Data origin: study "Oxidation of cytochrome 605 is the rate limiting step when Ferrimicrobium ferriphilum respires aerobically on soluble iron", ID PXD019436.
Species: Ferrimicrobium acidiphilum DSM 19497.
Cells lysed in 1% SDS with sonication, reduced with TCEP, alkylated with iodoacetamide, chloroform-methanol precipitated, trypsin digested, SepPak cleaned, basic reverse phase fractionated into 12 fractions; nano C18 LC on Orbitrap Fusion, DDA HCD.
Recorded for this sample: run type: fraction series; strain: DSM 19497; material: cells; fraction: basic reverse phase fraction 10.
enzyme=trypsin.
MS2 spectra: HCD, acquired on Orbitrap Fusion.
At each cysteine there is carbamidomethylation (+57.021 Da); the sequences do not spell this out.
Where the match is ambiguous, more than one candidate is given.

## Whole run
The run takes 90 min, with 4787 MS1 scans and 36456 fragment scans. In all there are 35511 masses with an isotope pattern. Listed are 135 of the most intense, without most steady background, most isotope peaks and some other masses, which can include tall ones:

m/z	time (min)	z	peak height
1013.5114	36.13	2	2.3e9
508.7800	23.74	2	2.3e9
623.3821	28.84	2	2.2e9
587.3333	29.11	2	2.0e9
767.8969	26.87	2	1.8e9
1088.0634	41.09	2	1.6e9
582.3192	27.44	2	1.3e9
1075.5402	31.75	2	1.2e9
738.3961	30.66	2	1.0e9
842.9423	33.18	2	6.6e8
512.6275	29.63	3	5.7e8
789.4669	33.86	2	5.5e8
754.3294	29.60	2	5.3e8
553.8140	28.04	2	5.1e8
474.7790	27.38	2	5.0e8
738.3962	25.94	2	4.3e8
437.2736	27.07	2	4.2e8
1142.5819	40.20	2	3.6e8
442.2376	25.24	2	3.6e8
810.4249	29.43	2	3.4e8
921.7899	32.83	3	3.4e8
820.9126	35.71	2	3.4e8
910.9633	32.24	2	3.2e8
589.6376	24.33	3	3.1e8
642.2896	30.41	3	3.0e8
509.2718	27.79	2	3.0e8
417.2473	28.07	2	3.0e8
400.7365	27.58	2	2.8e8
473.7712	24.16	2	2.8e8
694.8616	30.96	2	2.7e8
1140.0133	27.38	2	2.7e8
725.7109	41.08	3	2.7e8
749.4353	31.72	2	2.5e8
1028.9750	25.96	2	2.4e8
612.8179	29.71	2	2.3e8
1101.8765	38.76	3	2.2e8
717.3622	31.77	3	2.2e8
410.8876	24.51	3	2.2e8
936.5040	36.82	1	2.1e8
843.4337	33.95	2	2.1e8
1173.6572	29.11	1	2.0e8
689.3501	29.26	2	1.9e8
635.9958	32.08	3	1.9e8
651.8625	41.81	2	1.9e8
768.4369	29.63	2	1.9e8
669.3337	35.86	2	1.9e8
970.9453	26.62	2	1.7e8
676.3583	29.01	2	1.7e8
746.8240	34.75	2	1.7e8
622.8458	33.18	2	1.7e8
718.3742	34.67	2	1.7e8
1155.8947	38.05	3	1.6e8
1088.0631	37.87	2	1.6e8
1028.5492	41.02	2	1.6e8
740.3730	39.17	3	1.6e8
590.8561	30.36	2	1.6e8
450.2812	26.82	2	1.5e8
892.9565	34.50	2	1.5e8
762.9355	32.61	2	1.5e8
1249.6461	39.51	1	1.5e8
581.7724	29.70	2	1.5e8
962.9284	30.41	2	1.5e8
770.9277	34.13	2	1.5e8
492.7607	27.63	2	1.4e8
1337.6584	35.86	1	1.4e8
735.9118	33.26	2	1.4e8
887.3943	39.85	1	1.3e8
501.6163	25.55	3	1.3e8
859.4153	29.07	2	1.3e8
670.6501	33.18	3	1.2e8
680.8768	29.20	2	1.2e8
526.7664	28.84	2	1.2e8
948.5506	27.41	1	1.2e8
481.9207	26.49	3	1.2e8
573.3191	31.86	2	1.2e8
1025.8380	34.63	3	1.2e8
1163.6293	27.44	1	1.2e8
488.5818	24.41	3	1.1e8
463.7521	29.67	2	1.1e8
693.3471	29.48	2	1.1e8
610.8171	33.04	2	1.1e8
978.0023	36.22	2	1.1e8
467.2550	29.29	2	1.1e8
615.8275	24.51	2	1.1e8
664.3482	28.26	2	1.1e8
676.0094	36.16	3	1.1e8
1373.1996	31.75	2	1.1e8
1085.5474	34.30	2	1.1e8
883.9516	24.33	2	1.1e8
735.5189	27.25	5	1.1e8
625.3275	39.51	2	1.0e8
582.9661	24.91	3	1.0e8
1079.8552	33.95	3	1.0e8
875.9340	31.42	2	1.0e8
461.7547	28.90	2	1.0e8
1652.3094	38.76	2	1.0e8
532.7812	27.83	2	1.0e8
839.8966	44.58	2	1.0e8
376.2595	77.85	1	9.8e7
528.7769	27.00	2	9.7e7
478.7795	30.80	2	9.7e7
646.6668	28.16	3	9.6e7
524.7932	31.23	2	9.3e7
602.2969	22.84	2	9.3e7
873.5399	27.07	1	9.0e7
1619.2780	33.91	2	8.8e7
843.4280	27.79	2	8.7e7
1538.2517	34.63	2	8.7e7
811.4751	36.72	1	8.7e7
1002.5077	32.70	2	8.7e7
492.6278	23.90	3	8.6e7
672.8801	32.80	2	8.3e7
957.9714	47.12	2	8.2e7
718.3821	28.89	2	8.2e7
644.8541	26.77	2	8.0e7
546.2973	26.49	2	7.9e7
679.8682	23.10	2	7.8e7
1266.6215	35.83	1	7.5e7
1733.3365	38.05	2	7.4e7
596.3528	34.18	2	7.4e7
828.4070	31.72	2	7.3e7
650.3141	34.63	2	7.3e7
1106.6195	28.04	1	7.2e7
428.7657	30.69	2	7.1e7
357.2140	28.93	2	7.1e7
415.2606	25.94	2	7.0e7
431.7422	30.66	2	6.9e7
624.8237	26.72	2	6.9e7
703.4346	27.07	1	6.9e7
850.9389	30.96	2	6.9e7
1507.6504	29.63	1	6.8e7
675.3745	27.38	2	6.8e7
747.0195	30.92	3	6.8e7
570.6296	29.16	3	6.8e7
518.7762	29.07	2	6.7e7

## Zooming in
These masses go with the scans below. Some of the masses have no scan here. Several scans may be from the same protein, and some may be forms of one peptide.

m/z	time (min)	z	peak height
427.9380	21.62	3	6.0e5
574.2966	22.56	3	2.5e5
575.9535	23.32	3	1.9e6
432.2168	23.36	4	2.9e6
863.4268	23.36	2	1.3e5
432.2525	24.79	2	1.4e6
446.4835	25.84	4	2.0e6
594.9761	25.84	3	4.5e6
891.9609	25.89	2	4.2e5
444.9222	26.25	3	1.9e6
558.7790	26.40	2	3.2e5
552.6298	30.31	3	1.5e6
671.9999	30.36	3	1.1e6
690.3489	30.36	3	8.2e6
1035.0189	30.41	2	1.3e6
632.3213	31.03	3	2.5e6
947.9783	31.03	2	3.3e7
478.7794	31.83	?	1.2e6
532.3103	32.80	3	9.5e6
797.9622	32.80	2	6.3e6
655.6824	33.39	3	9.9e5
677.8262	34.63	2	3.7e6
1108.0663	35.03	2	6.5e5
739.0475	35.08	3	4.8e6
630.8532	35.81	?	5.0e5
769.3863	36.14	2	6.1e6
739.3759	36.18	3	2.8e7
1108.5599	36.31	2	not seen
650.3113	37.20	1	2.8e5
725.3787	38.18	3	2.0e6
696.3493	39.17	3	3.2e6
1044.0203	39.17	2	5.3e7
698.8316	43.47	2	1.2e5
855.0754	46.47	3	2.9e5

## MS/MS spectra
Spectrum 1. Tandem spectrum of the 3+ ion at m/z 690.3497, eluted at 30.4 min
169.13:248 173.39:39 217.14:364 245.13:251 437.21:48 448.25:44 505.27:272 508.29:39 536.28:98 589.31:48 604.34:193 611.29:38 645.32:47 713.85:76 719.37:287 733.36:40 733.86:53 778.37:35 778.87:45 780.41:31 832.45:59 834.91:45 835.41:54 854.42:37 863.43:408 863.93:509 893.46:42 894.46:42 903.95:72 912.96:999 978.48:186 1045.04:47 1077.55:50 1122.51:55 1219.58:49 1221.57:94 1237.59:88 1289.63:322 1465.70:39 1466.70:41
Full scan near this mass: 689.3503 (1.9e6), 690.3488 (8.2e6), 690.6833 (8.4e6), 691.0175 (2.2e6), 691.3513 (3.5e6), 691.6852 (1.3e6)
Putative IDs: {"LMVGLEHPDSGTIDVGSSVR": 0.99}
Interpreted peaks: {"217.14": "a2", "245.13": "b2", "437.21": "internal GLEH", "448.25": "y4", "505.27": "y5", "604.34": "y6", "645.32": "y13^2+", "713.85": "y14^2+", "719.37": "y7", "733.36": "b14^2+", "733.86": "b14^2+ 13C", "778.37": "y15^2+", "778.87": "y15^2+ 13C", "780.41": "b7", "832.45": "y8", "834.91": "y16^2+", "835.41": "y16^2+ 13C", "854.42": "y17-H2O^2+", "863.43": "y17^2+", "863.93": "y17^2+ 13C", "903.95": "y18-H2O^2+", "912.96": "y18^2+", "978.48": "y19^2+", "1077.55": "y11", "1219.58": "b12-H2O", "1237.59": "b12", "1289.63": "y13", "1465.70": "b14", "1466.70": "b14 13C"}

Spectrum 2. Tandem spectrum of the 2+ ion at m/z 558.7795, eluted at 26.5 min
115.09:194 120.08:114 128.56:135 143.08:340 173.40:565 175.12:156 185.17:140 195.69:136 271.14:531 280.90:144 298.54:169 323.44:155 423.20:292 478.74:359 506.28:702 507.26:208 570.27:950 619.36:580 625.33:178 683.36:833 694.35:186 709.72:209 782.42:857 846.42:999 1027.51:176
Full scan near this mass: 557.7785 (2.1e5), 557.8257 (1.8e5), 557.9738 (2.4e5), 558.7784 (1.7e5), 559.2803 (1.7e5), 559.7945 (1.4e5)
Putative IDs: {"AAQYIFTM[Oxidation]R": 0.99}
Interpreted peaks: {"115.09": "a2", "120.08": "immonium F", "143.08": "b2", "175.12": "y1", "271.14": "b3", "423.20": "y3", "478.74": "y7-H2O^2+", "506.28": "y4-CH4SO", "570.27": "y4", "619.36": "y5-CH4SO", "683.36": "y5", "782.42": "y6-CH4SO", "846.42": "y6", "1027.51": "y8-H2O"}

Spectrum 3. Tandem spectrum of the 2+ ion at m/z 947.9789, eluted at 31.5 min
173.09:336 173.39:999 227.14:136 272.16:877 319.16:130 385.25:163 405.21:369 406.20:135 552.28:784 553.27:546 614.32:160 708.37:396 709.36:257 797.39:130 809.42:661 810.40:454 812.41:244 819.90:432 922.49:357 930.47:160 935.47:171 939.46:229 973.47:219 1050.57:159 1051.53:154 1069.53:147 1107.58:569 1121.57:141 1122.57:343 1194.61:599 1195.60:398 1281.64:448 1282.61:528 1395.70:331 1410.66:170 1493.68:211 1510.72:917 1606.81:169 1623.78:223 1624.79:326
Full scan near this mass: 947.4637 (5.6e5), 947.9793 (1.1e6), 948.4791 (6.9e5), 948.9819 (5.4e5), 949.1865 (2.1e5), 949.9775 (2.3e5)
Putative IDs: {"TAVIDNSSGQITGVFSNGK": 0.99}
Interpreted peaks: {"173.09": "b2", "272.16": "b3", "385.25": "b4", "405.21": "y4", "552.28": "y5", "614.32": "b6", "708.37": "y7", "809.42": "y8", "812.41": "y16^2+", "922.49": "y9", "939.46": "parent-NH3^2+", "973.47": "b10", "1050.57": "y10", "1069.53": "b11-NH3", "1107.58": "y11", "1194.61": "y12", "1281.64": "y13", "1395.70": "y14", "1493.68": "y15-NH3", "1510.72": "y15", "1623.78": "y16", "1624.79": "y16 13C"}

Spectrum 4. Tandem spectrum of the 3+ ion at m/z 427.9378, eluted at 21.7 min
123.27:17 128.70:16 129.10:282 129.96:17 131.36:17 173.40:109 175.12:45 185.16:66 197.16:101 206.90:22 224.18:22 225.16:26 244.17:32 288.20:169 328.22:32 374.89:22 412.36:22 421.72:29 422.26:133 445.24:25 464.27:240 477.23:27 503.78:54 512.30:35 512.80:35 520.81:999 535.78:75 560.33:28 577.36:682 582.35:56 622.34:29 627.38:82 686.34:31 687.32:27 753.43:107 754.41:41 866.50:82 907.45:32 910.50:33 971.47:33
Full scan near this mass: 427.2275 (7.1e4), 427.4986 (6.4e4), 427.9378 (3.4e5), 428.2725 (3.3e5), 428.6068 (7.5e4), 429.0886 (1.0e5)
Putative IDs: {"KIIGSRPIQ[Deamidated]LR": 0.98}
Interpreted peaks: {"175.12": "y1", "224.18": "b2-H2O", "225.16": "b2-NH3", "288.20": "y2", "328.22": "b6^2+", "422.26": "parent-NH3^3+", "464.27": "y8^2+", "512.30": "y9-NH3^2+", "512.80": "y9-NH3^2+ 13C", "520.81": "y9^2+", "577.36": "y10^2+", "627.38": "y5", "910.50": "y8-NH3"}

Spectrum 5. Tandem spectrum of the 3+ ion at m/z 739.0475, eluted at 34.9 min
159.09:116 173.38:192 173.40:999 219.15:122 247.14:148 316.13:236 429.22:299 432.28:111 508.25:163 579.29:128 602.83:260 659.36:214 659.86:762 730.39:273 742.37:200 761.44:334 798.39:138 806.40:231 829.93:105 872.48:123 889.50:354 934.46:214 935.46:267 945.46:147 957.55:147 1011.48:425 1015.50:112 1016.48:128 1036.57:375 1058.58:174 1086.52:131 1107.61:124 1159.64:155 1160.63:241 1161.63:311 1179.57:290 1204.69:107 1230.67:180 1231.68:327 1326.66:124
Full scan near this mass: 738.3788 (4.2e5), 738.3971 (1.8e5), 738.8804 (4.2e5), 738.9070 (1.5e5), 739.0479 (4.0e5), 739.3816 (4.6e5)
Putative IDs: {"KSYSLYGPDPAFQSEITALK": 0.90}
Interpreted peaks: {"432.28": "y4", "602.83": "y11^2+", "742.37": "b6", "761.44": "y7", "889.50": "y8", "1011.48": "b9", "1036.57": "y9", "1107.61": "y10", "1179.57": "b11"}

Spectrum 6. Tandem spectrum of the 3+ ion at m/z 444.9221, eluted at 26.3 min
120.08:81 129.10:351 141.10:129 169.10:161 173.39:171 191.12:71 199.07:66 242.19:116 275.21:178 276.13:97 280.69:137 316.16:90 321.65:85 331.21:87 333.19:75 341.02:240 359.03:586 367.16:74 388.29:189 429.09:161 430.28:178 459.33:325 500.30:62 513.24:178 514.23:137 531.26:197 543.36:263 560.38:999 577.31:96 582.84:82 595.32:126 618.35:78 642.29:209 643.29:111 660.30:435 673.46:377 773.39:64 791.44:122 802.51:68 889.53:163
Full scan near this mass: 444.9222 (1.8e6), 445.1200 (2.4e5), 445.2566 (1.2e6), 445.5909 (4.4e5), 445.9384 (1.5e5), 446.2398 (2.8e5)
Putative IDs: {"PAFQSEITALKK": 0.99}
Interpreted peaks: {"120.08": "immonium F", "129.10": "y1-H2O", "141.10": "a2", "169.10": "b2", "242.19": "internal LK", "275.21": "y2", "276.13": "internal FQ", "280.69": "y5^2+", "316.16": "b3", "388.29": "y3", "459.33": "y4", "500.30": "y9-H2O^2+", "513.24": "b5-H2O", "531.26": "b5", "560.38": "y5", "582.84": "y10^2+", "618.35": "y11^2+", "642.29": "b6-H2O", "660.30": "b6", "673.46": "y6", "802.51": "y7", "889.53": "y8"}

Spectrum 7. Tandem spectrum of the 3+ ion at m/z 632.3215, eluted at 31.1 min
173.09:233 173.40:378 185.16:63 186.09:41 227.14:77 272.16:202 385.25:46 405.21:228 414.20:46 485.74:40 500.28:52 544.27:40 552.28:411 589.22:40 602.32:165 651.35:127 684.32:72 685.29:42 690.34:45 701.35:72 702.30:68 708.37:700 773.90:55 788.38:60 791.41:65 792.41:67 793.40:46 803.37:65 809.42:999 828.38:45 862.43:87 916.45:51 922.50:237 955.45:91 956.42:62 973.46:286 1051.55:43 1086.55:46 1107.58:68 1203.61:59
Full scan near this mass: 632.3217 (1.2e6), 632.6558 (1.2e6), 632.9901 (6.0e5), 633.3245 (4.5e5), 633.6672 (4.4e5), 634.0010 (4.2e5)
Same neutral mass as scan 3, at another charge and at about the same time. Recurring here: scan 3's b4, b10, y4, y5, y7, y8, y9 and y11.
Putative IDs: {"TAVIDNSSGQITGVFSNGK": 0.99}
Interpreted peaks: {"173.09": "b2", "186.09": "internal GQ", "272.16": "b3", "385.25": "b4", "405.21": "y4", "500.28": "b5", "552.28": "y5", "651.35": "y6", "684.32": "b7-NH3", "701.35": "b7", "708.37": "y7", "788.38": "b8", "791.41": "y8-H2O", "809.42": "y8", "828.38": "b9-NH3", "922.50": "y9", "955.45": "b10-H2O", "973.46": "b10", "1086.55": "b11", "1107.58": "y11"}

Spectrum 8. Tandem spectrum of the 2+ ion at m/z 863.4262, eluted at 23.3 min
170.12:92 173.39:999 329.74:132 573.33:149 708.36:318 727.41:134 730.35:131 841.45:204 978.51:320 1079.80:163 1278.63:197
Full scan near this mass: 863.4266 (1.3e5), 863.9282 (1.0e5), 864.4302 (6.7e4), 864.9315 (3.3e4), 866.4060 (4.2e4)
Putative IDs: {"YFHNSVHNPGDIGIR": 0.90}
Interpreted peaks: {"573.33": "y5", "708.36": "y13^2+", "727.41": "y7", "841.45": "y8", "978.51": "y9"}

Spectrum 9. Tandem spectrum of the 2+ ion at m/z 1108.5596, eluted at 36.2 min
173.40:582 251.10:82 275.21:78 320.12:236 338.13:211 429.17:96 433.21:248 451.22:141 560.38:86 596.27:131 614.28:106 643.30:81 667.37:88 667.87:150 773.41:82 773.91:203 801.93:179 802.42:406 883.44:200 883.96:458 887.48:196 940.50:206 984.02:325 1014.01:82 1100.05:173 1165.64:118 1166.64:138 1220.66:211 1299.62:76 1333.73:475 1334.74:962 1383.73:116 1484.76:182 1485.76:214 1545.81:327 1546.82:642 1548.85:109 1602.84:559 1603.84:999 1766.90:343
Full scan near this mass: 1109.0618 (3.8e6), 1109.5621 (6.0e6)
Putative IDs: {"SYSLYGPDPAFQ[Deamidated]SEITALKK": 0.80}
Interpreted peaks: {"251.10": "b2", "275.21": "y2", "320.12": "b3-H2O", "338.13": "b3", "433.21": "b4-H2O", "451.22": "b4", "560.38": "y5", "596.27": "b5-H2O", "614.28": "b5", "667.37": "y12^2+", "773.41": "y14^2+", "801.93": "y15^2+", "883.44": "y16^2+", "1100.05": "parent-NH3^2+", "1165.64": "y10", "1166.64": "y10 13C", "1333.73": "y12", "1545.81": "y14", "1602.84": "y15", "1603.84": "y15 13C"}

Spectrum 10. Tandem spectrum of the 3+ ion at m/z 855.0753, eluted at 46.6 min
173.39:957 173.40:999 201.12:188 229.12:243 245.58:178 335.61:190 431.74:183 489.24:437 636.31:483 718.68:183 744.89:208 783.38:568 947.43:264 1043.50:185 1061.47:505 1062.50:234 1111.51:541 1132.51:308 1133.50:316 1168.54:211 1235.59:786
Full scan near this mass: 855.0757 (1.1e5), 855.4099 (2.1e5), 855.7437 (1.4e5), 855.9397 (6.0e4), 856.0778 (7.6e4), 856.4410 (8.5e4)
Putative IDs: {"DLIAEAAGHLDEPVADYFFGAADR": 0.90}
Interpreted peaks: {"201.12": "a2", "229.12": "b2", "489.24": "y5", "636.31": "y6", "783.38": "y7", "1061.47": "y9", "1111.51": "y21^2+", "1132.51": "y10", "1235.59": "b12"}

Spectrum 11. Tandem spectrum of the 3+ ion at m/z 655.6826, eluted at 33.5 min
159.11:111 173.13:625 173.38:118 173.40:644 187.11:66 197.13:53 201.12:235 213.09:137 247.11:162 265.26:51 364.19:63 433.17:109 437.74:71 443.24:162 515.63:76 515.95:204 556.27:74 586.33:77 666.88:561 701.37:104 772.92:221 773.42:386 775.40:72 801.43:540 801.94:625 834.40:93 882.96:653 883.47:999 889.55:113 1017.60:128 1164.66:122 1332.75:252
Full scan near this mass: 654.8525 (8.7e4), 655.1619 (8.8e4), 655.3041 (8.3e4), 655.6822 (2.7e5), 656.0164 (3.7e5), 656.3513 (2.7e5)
Putative IDs: {"SLYGPDPAFQSEITALKK": 0.90}
Interpreted peaks: {"173.13": "a2", "201.12": "b2", "213.09": "internal PD", "433.17": "internal YGPD", "666.88": "y12^2+", "772.92": "y14^2+", "773.42": "y14^2+ 13C", "801.43": "y15^2+", "801.94": "y15^2+ 13C", "882.96": "y16^2+", "883.47": "y16^2+ 13C", "889.55": "y8", "1017.60": "y9", "1164.66": "y10", "1332.75": "y12"}

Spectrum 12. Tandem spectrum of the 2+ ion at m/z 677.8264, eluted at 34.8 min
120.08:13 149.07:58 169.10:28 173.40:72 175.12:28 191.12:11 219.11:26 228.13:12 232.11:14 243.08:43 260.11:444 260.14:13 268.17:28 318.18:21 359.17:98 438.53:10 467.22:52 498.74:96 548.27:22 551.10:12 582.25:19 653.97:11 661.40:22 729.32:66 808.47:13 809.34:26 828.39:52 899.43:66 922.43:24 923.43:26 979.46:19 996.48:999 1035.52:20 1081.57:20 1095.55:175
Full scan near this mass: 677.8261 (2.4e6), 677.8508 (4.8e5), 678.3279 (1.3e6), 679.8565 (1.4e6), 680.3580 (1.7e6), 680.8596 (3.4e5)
Putative IDs: {"MQVPAVFDYER": 0.99}
Interpreted peaks: {"120.08": "immonium F", "169.10": "internal PA", "175.12": "y1", "228.13": "internal QV", "232.11": "a2", "243.08": "b2-NH3", "260.11": "b2", "268.17": "internal VPA", "359.17": "b3", "467.22": "y3", "498.74": "y8^2+", "548.27": "y9^2+", "582.25": "y4", "729.32": "y5", "828.39": "y6", "899.43": "y7", "979.46": "y8-NH3", "996.48": "y8", "1095.55": "y9"}
Probable co-eluting peptide: AFVLIESEMASR, 2+, precursor 676.85. Ions: b2 219.11, b3 318.18, y7 809.34, y8 922.43, y9 1035.52

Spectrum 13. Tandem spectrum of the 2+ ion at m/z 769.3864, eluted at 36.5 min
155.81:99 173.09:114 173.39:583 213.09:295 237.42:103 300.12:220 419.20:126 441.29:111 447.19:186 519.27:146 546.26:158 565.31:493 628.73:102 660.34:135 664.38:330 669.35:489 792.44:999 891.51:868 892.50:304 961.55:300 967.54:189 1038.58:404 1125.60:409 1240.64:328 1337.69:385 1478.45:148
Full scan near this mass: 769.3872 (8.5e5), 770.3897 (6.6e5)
Putative IDs: {"EAPDSFVQVYLNR": 0.99}
Interpreted peaks: {"173.09": "a2", "213.09": "internal PD", "300.12": "internal PDS", "447.19": "internal PDSF", "546.26": "internal PDSFV", "565.31": "y4", "660.34": "y11-H2O^2+", "664.38": "y5", "669.35": "y11^2+", "792.44": "y6", "891.51": "y7", "1038.58": "y8", "1125.60": "y9", "1240.64": "y10", "1337.69": "y11"}

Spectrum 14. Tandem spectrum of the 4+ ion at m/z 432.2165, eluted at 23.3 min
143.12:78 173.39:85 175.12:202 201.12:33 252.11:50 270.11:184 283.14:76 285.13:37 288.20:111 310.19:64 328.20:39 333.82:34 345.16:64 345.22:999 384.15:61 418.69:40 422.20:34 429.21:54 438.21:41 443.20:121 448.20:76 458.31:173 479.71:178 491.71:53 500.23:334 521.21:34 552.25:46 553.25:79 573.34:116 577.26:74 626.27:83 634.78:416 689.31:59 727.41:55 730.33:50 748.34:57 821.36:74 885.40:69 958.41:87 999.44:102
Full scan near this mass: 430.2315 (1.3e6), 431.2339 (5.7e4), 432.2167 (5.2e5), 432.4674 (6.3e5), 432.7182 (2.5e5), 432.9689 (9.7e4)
Putative IDs: {"YFHNSVHNPGDIGIR": 0.99}
Interpreted peaks: {"175.12": "y1", "252.11": "internal HN", "270.11": "internal PGD", "283.14": "a2", "285.13": "internal FH", "288.20": "y2", "328.20": "y3-NH3", "333.82": "b8^3+", "345.22": "y3", "384.15": "internal NPGD", "438.21": "internal HNSV", "443.20": "b7^2+", "448.20": "b3", "458.31": "y4", "491.71": "b8-NH3^2+", "500.23": "b8^2+", "573.34": "y5", "577.26": "b10^2+", "626.27": "b11-NH3^2+", "634.78": "b11^2+", "727.41": "y7", "730.33": "b6-H2O", "748.34": "b6", "885.40": "b7", "999.44": "b8"}

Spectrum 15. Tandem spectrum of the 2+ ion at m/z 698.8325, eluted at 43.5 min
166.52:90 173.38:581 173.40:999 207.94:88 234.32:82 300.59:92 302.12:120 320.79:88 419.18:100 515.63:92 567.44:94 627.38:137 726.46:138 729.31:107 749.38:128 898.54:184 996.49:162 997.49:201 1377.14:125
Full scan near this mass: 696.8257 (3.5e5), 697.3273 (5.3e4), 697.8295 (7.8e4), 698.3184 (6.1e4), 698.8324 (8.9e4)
Relative to scan 12, the neutral mass is about 42.01 Da heavier. The peaks in common include scan 12's y5 and y8. Moved by the same mass: that scan's b2 to 302.12.
Putative IDs: {"[Acetyl]-MQVPAVFDYER": 0.90}
Interpreted peaks: {"302.12": "b2", "729.31": "y5", "996.49": "y8", "997.49": "y8 13C"}

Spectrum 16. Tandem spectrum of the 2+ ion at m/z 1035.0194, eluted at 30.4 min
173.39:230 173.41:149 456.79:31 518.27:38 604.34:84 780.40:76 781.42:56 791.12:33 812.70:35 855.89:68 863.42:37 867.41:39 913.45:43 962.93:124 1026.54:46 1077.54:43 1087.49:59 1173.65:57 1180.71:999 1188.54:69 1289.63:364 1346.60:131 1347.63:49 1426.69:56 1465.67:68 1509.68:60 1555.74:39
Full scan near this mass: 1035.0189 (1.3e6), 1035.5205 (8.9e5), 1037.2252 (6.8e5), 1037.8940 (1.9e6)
The same neutral mass as scan 1, at another charge and at about the same time. Recurring here: scan 1's b7, y6, y11, y13 and y17^2+.
Putative IDs: {"LMVGLEHPDSGTIDVGSSVR": 0.90}
Interpreted peaks: {"604.34": "y6", "780.40": "b7", "863.42": "y17^2+", "1077.54": "y11", "1289.63": "y13", "1426.69": "y14", "1555.74": "y15"}

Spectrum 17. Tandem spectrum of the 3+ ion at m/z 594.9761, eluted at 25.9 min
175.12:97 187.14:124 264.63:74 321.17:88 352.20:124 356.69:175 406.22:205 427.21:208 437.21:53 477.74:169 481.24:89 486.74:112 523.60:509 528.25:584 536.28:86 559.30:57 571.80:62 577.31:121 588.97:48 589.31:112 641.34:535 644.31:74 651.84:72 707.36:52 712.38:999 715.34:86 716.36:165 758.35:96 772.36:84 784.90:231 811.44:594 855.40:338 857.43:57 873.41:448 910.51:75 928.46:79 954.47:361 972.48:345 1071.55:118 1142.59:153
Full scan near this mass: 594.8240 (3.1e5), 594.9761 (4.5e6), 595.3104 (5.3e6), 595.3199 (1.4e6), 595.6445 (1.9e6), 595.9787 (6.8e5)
Putative IDs: {"TLHEYAGTVVAITHDR": 0.99}
Interpreted peaks: {"175.12": "y1", "187.14": "a2", "264.63": "y4^2+", "321.17": "y5^2+", "352.20": "b3", "356.69": "y6^2+", "406.22": "y7^2+", "427.21": "y3", "437.21": "b8^2+", "477.74": "b9-H2O^2+", "481.24": "b4", "486.74": "b9^2+", "523.60": "y14^3+", "528.25": "y4", "536.28": "b10^2+", "571.80": "b11^2+", "588.97": "parent-H2O^3+", "589.31": "parent-NH3^3+", "641.34": "y5", "644.31": "b5", "651.84": "y12^2+", "707.36": "y13-H2O^2+", "712.38": "y6", "715.34": "b6", "716.36": "y13^2+", "772.36": "b7", "784.90": "y14^2+", "811.44": "y7", "855.40": "b8-H2O", "873.41": "b8", "910.51": "y8", "954.47": "b9-H2O", "972.48": "b9", "1071.55": "b10", "1142.59": "b11"}

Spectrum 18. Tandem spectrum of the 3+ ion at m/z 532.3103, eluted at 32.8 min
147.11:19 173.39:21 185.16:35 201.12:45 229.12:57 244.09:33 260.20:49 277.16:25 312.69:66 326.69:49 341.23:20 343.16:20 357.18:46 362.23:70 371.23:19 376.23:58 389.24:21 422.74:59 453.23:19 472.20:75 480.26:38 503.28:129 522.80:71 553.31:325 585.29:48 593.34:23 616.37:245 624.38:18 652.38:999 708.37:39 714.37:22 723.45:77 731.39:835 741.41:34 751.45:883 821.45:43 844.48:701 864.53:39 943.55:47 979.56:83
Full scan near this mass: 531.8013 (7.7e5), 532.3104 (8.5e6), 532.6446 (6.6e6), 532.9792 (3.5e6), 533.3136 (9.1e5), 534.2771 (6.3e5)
Putative IDs: {"LARPDVVIDINELK": 0.99}
Interpreted peaks: {"147.11": "y1", "201.12": "internal ID-CO", "229.12": "internal ID", "244.09": "internal NE", "260.20": "y2", "277.16": "b5^2+", "326.69": "b6^2+", "341.23": "b3", "343.16": "internal DIN", "357.18": "internal INE", "371.23": "y3-H2O", "376.23": "b7^2+", "389.24": "y3", "422.74": "y7^2+", "472.20": "internal DINE", "503.28": "y4", "553.31": "b5", "616.37": "y5", "624.38": "a6", "652.38": "b6", "714.37": "y6-NH3", "723.45": "a7", "731.39": "y6", "741.41": "y13^2+", "751.45": "b7", "844.48": "y7", "864.53": "b8", "943.55": "y8", "979.56": "b9"}
Probable co-eluting peptide: QLLDIAAYR, 2+, precursor 531.80. Ions: y4 480.26, y5 593.34, y6 708.37, y7 821.45

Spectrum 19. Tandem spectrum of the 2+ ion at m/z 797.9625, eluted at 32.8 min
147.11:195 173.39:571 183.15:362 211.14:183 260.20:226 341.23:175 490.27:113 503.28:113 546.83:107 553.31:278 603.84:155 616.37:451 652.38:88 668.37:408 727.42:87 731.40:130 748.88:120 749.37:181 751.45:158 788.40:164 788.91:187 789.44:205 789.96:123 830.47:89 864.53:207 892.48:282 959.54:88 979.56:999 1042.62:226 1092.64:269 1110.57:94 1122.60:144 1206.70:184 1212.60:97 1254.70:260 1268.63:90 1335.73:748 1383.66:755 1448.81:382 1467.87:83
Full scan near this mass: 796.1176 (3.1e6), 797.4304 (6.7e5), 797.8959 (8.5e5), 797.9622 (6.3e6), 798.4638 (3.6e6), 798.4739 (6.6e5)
Same neutral mass as scan 18, at another charge and at about the same time. Recurring here: scan 18's b7, b8, b9, y1, y2, y4, y5 and y6.
Putative IDs: {"LARPDVVIDINELK": 0.99}
Interpreted peaks: {"147.11": "y1", "260.20": "y2", "341.23": "b3", "503.28": "y4", "546.83": "b10^2+", "553.31": "b5", "603.84": "b11^2+", "616.37": "y5", "652.38": "b6", "668.37": "b12^2+", "731.40": "y6", "751.45": "b7", "789.44": "parent-NH3^2+", "864.53": "b8", "979.56": "b9", "1042.62": "y9", "1092.64": "b10", "1206.70": "b11", "1254.70": "y11", "1335.73": "b12", "1448.81": "b13"}

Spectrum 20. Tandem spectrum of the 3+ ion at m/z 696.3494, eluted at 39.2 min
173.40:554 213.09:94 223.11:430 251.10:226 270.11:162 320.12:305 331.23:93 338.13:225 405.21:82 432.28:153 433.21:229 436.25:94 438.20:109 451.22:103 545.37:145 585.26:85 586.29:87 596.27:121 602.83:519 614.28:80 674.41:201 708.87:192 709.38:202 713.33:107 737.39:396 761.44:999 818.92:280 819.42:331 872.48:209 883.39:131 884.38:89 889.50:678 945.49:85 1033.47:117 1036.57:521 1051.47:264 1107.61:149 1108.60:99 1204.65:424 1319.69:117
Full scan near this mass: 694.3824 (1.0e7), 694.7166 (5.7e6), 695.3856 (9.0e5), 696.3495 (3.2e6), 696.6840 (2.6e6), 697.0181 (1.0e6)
Compared with scan 5, the neutral mass is about 128.09 Da lighter. Shared peaks include scan 5's y4, y7, y8, y9, y10 and y11^2+. Shifted by that mass: scan 5's b6 to 614.28 (b5 here), b9 to 883.39 (b8 here), b11 to 1051.47 (b10 here).
Putative IDs: {"SYSLYGPDPAFQSEITALK": 0.99}
Interpreted peaks: {"213.09": "internal PD", "223.11": "a2", "251.10": "b2", "270.11": "internal GPD", "320.12": "b3-H2O", "331.23": "y3", "338.13": "b3", "432.28": "y4", "433.21": "b4-H2O", "436.25": "y8-H2O^2+", "451.22": "b4", "545.37": "y5", "586.29": "a5", "596.27": "b5-H2O", "602.83": "y11^2+", "614.28": "b5", "674.41": "y6", "708.87": "y13^2+", "709.38": "y13^2+ 13C", "737.39": "y14^2+", "761.44": "y7", "818.92": "y15^2+", "819.42": "y15^2+ 13C", "872.48": "y8-NH3", "883.39": "b8", "889.50": "y8", "1033.47": "b10-H2O", "1036.57": "y9", "1051.47": "b10", "1107.61": "y10", "1204.65": "y11", "1319.69": "y12"}

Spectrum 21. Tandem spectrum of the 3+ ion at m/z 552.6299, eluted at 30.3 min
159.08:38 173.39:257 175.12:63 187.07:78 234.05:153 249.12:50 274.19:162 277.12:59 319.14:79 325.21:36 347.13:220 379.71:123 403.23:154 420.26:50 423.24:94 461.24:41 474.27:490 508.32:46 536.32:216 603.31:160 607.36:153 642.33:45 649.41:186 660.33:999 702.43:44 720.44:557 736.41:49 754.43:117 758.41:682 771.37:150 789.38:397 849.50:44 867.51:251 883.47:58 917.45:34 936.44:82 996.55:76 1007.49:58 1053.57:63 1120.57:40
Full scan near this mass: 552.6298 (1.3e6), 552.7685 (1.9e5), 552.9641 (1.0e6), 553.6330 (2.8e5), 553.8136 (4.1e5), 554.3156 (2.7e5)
Putative IDs: {"IATHILAFEGEAEVR": 0.99}
Interpreted peaks: {"159.08": "internal EG-CO", "175.12": "y1", "187.07": "internal EG", "249.12": "internal FE-CO", "274.19": "y2", "277.12": "internal FE", "325.21": "b6^2+", "403.23": "y3", "423.24": "b4", "474.27": "y4", "508.32": "a5", "536.32": "b5", "603.31": "y5", "642.33": "y6-H2O", "649.41": "b6", "660.33": "y6", "702.43": "b7-H2O", "720.44": "b7", "771.37": "y7-H2O", "789.38": "y7", "849.50": "b8-H2O", "867.51": "b8", "936.44": "y8", "996.55": "b9", "1007.49": "y9", "1053.57": "b10", "1120.57": "y10"}

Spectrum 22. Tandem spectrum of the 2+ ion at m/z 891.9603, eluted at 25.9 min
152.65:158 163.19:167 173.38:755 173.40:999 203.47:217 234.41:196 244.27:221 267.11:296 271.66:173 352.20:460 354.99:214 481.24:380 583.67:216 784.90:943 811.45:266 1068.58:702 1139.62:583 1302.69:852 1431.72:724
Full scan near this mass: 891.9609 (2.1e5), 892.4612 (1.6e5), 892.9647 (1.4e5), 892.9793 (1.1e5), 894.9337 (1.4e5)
Same neutral mass as scan 17, in a different charge state and at about the same time. Shared peaks include that scan's b3, b4, y7 and y14^2+.
Putative IDs: {"TLHEYAGTVVAITHDR": 0.90}
Interpreted peaks: {"267.11": "internal HE", "352.20": "b3", "481.24": "b4", "784.90": "y14^2+", "811.45": "y7", "1068.58": "y10", "1139.62": "y11", "1302.69": "y12", "1431.72": "y13"}

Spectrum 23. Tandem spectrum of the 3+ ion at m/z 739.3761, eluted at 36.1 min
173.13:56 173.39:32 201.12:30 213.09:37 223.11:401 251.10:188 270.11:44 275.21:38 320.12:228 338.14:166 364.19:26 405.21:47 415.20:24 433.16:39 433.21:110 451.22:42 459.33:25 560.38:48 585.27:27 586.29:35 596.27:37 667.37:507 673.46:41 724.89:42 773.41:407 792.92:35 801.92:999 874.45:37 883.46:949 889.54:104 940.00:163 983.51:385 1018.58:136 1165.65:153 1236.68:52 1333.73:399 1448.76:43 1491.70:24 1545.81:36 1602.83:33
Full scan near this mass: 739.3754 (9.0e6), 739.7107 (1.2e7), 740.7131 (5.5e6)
Compared with scan 20, this peptide measures about 129.08 Da heavier. Shared peaks include scan 20's b2, b3 and b4. Shifted by that mass, divided by the ion's charge: that scan's y8 to 1018.58 (y9 here), y9 to 1165.65 (y10 here), y10 to 1236.68 (y11 here), y11 to 1333.73 (y12 here), y11^2+ to 667.37 (y12^2+ here).
Putative IDs: {"SYSLYGPDPAFQ[Deamidated]SEITALKK": 0.99}
Interpreted peaks: {"173.13": "internal SL-CO", "201.12": "internal SL", "213.09": "internal PD", "223.11": "a2", "251.10": "b2", "270.11": "internal GPD", "275.21": "y2", "320.12": "b3-H2O", "338.14": "b3", "364.19": "internal YSL", "433.21": "b4-H2O", "451.22": "b4", "459.33": "y4", "560.38": "y5", "596.27": "b5-H2O", "667.37": "y12^2+", "673.46": "y6", "724.89": "y13^2+", "773.41": "y14^2+", "792.92": "y15-H2O^2+", "801.92": "y15^2+", "874.45": "y16-H2O^2+", "883.46": "y16^2+", "889.54": "y8", "940.00": "y17^2+", "983.51": "y18^2+", "1018.58": "y9", "1165.65": "y10", "1236.68": "y11", "1333.73": "y12", "1448.76": "y13", "1545.81": "y14", "1602.83": "y15"}

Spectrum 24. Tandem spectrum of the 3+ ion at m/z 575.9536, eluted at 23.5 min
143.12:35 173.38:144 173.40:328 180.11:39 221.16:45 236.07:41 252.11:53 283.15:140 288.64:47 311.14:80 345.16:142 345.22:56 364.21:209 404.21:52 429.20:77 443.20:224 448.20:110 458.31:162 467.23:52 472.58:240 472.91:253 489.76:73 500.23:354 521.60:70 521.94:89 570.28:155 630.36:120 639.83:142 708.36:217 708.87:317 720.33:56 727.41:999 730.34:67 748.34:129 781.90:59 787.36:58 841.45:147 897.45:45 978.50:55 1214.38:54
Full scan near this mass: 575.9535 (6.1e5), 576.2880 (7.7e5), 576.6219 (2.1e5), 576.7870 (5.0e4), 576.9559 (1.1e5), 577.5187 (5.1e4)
The same neutral mass as scan 8, at another charge and at about the same time. Recurring here: that scan's y7, y8, y9 and y13^2+.
Putative IDs: {"YFHNSVHNPGDIGIR": 0.99}
Interpreted peaks: {"252.11": "internal HN", "283.15": "a2", "311.14": "b2", "345.22": "y3", "364.21": "y7^2+", "443.20": "b7^2+", "448.20": "b3", "458.31": "y4", "472.58": "y13^3+", "472.91": "y13^3+ 13C", "489.76": "y9^2+", "500.23": "b8^2+", "521.60": "y14^3+", "521.94": "y14^3+ 13C", "570.28": "parent-NH3^3+", "630.36": "y6", "639.83": "y12^2+", "708.36": "y13^2+", "708.87": "y13^2+ 13C", "727.41": "y7", "730.34": "b6-H2O", "748.34": "b6", "781.90": "y14^2+", "841.45": "y8", "978.50": "y9"}

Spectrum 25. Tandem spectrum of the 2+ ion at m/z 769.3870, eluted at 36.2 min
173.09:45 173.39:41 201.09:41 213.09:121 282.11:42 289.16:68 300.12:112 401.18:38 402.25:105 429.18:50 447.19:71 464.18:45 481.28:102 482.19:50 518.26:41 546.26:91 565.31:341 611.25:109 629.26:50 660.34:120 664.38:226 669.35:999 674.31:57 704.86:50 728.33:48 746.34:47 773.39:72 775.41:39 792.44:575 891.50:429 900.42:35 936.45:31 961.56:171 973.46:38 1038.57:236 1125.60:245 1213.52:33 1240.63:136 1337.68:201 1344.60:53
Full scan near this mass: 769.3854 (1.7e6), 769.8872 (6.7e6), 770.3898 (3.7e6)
The same precursor as scan 13 and at about the same time. The peaks in common include scan 13's y5, y6, y7, y8, y9, y10, y11 and y11^2+.
Putative IDs: {"EAPDSFVQVYLNR": 0.99}
Interpreted peaks: {"173.09": "a2", "201.09": "b2", "213.09": "internal PD", "282.11": "internal PDS-H2O", "289.16": "y2", "300.12": "internal PDS", "402.25": "y3", "447.19": "internal PDSF", "482.19": "b5-H2O", "546.26": "internal PDSFV", "565.31": "y4", "629.26": "b6-H2O", "660.34": "y11-H2O^2+", "664.38": "y5", "669.35": "y11^2+", "674.31": "internal PDSFVQ", "704.86": "y12^2+", "728.33": "b7-H2O", "746.34": "b7", "775.41": "y6-NH3", "792.44": "y6", "891.50": "y7", "973.46": "b9", "1038.57": "y8", "1125.60": "y9", "1240.63": "y10", "1337.68": "y11"}

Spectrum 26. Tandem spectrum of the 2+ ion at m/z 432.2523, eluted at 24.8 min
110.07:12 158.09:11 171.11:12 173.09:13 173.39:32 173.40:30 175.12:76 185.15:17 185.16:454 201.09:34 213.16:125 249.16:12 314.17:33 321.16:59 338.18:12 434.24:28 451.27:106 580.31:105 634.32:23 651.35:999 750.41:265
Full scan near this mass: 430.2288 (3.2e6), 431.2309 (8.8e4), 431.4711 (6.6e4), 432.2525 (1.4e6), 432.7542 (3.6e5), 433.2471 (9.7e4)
Putative IDs: {"IVAELYR": 0.99}
Interpreted peaks: {"158.09": "y1-NH3", "171.11": "internal VA", "173.09": "internal AE-CO", "175.12": "y1", "185.16": "a2", "201.09": "internal AE", "213.16": "b2", "314.17": "internal AEL", "321.16": "y2-NH3", "338.18": "y2", "434.24": "y3-NH3", "451.27": "y3", "580.31": "y4", "634.32": "y5-NH3", "651.35": "y5", "750.41": "y6"}

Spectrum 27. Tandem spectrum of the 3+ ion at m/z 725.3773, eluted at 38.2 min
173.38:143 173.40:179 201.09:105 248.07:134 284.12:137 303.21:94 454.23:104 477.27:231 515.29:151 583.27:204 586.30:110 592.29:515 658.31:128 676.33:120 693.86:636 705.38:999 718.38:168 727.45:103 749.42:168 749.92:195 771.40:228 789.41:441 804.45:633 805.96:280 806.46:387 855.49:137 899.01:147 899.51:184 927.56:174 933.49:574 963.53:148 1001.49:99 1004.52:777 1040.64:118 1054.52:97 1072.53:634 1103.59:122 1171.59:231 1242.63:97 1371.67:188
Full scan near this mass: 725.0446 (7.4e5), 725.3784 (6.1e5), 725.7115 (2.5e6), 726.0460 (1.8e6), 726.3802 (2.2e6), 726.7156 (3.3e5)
Putative IDs: {"SCESVLADDGVISLVIPDKR picked at isotope +1": 0.99}
Interpreted peaks: {"248.07": "b2", "303.21": "y2", "515.29": "y4", "705.38": "y13-NH3^2+", "727.45": "y6", "749.42": "y14^2+", "749.92": "y14^2+ 13C", "805.96": "y15^2+", "806.46": "y15^2+ 13C", "855.49": "y16^2+", "899.01": "y17^2+", "899.51": "y17^2+ 13C", "927.56": "y8", "963.53": "y18^2+", "1040.64": "y9"}
Probable co-eluting peptide: LSGPYSLAPNAVAEVIDTQTK, 3+, precursor 725.38. Ions: y4 477.27, y5 592.29, b7 718.38, b8 789.41, y7 804.45, y8 933.49, y9 1004.52, y10 1103.59

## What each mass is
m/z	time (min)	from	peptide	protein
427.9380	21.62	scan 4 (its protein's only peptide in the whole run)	KIIGSRPIQ[Deamidated]LR	yngG2 (rests on one peptide)
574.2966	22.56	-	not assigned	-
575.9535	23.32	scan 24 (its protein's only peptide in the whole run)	YFHNSVHNPGDIGIR	Uncharacterized protein (A0A0D8FU88) (rests on one peptide)
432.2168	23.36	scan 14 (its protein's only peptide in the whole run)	YFHNSVHNPGDIGIR	Uncharacterized protein (A0A0D8FU88) (rests on one peptide)
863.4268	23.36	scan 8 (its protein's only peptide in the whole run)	YFHNSVHNPGDIGIR	Uncharacterized protein (A0A0D8FU88) (rests on one peptide)
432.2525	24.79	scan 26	IVAELYR	cofD
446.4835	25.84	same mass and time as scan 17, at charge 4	TLHEYAGTVVAITHDR	ettA
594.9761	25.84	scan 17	TLHEYAGTVVAITHDR	ettA
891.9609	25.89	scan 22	TLHEYAGTVVAITHDR	ettA
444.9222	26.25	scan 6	PAFQSEITALKK	ftsH1
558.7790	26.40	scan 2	AAQYIFTM[Oxidation]R	ettA
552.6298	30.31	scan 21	IATHILAFEGEAEVR	ettA
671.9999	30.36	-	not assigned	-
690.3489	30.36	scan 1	LMVGLEHPDSGTIDVGSSVR	ettA
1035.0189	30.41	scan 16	LMVGLEHPDSGTIDVGSSVR	ettA
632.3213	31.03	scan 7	TAVIDNSSGQITGVFSNGK	ftsH1
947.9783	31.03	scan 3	TAVIDNSSGQITGVFSNGK	ftsH1
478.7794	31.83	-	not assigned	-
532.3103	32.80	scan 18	LARPDVVIDINELK	cutM2
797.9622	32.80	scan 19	LARPDVVIDINELK	cutM2
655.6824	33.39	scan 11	SLYGPDPAFQSEITALKK	ftsH1
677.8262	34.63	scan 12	MQVPAVFDYER	cutM2
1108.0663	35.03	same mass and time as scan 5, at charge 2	KSYSLYGPDPAFQSEITALK	ftsH1
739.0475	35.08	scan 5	KSYSLYGPDPAFQSEITALK	ftsH1
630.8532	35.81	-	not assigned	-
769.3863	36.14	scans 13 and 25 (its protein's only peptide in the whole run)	EAPDSFVQVYLNR	yvqK (rests on one peptide)
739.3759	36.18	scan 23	SYSLYGPDPAFQ[Deamidated]SEITALKK	ftsH1
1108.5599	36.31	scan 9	SYSLYGPDPAFQ[Deamidated]SEITALKK (uncertain)	ftsH1, if the peptide is right
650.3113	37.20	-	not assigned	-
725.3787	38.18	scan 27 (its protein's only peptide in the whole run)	SCESVLADDGVISLVIPDKR picked at isotope +1	Methyltransferase domain-containing protein (A0A0D8FVC2) (rests on one peptide)
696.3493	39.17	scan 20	SYSLYGPDPAFQSEITALK	ftsH1
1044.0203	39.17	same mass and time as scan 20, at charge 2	SYSLYGPDPAFQSEITALK	ftsH1
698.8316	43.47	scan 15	[Acetyl]-MQVPAVFDYER	cutM2
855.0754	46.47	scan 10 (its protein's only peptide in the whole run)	DLIAEAAGHLDEPVADYFFGAADR	mdlB1 (rests on one peptide)

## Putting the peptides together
- Scans 1, 2, 16, 17, 21 and 22: 4 peptides of Energy-dependent translational throttle protein EttA (ettA, A0A0D8FU70). These scans cover residues 12-20, 215-230, 381-400 and 520-534 of its 568 residues.
- Scans 3, 5, 6, 7, 11, 20 and 23: 6 peptides of ATP-dependent zinc metalloprotease FtsH (ftsH1, A0A0D8FZ00). These scans cover residues 91-129 of its 679 residues. Scan 9 may belong here too.
- Scans 12, 15, 18 and 19: 2 peptides of Carbon monoxide dehydrogenase medium chain (cutM2, A0A0D8FV11). These scans cover residues 1-11 and 46-59 of its 291 residues.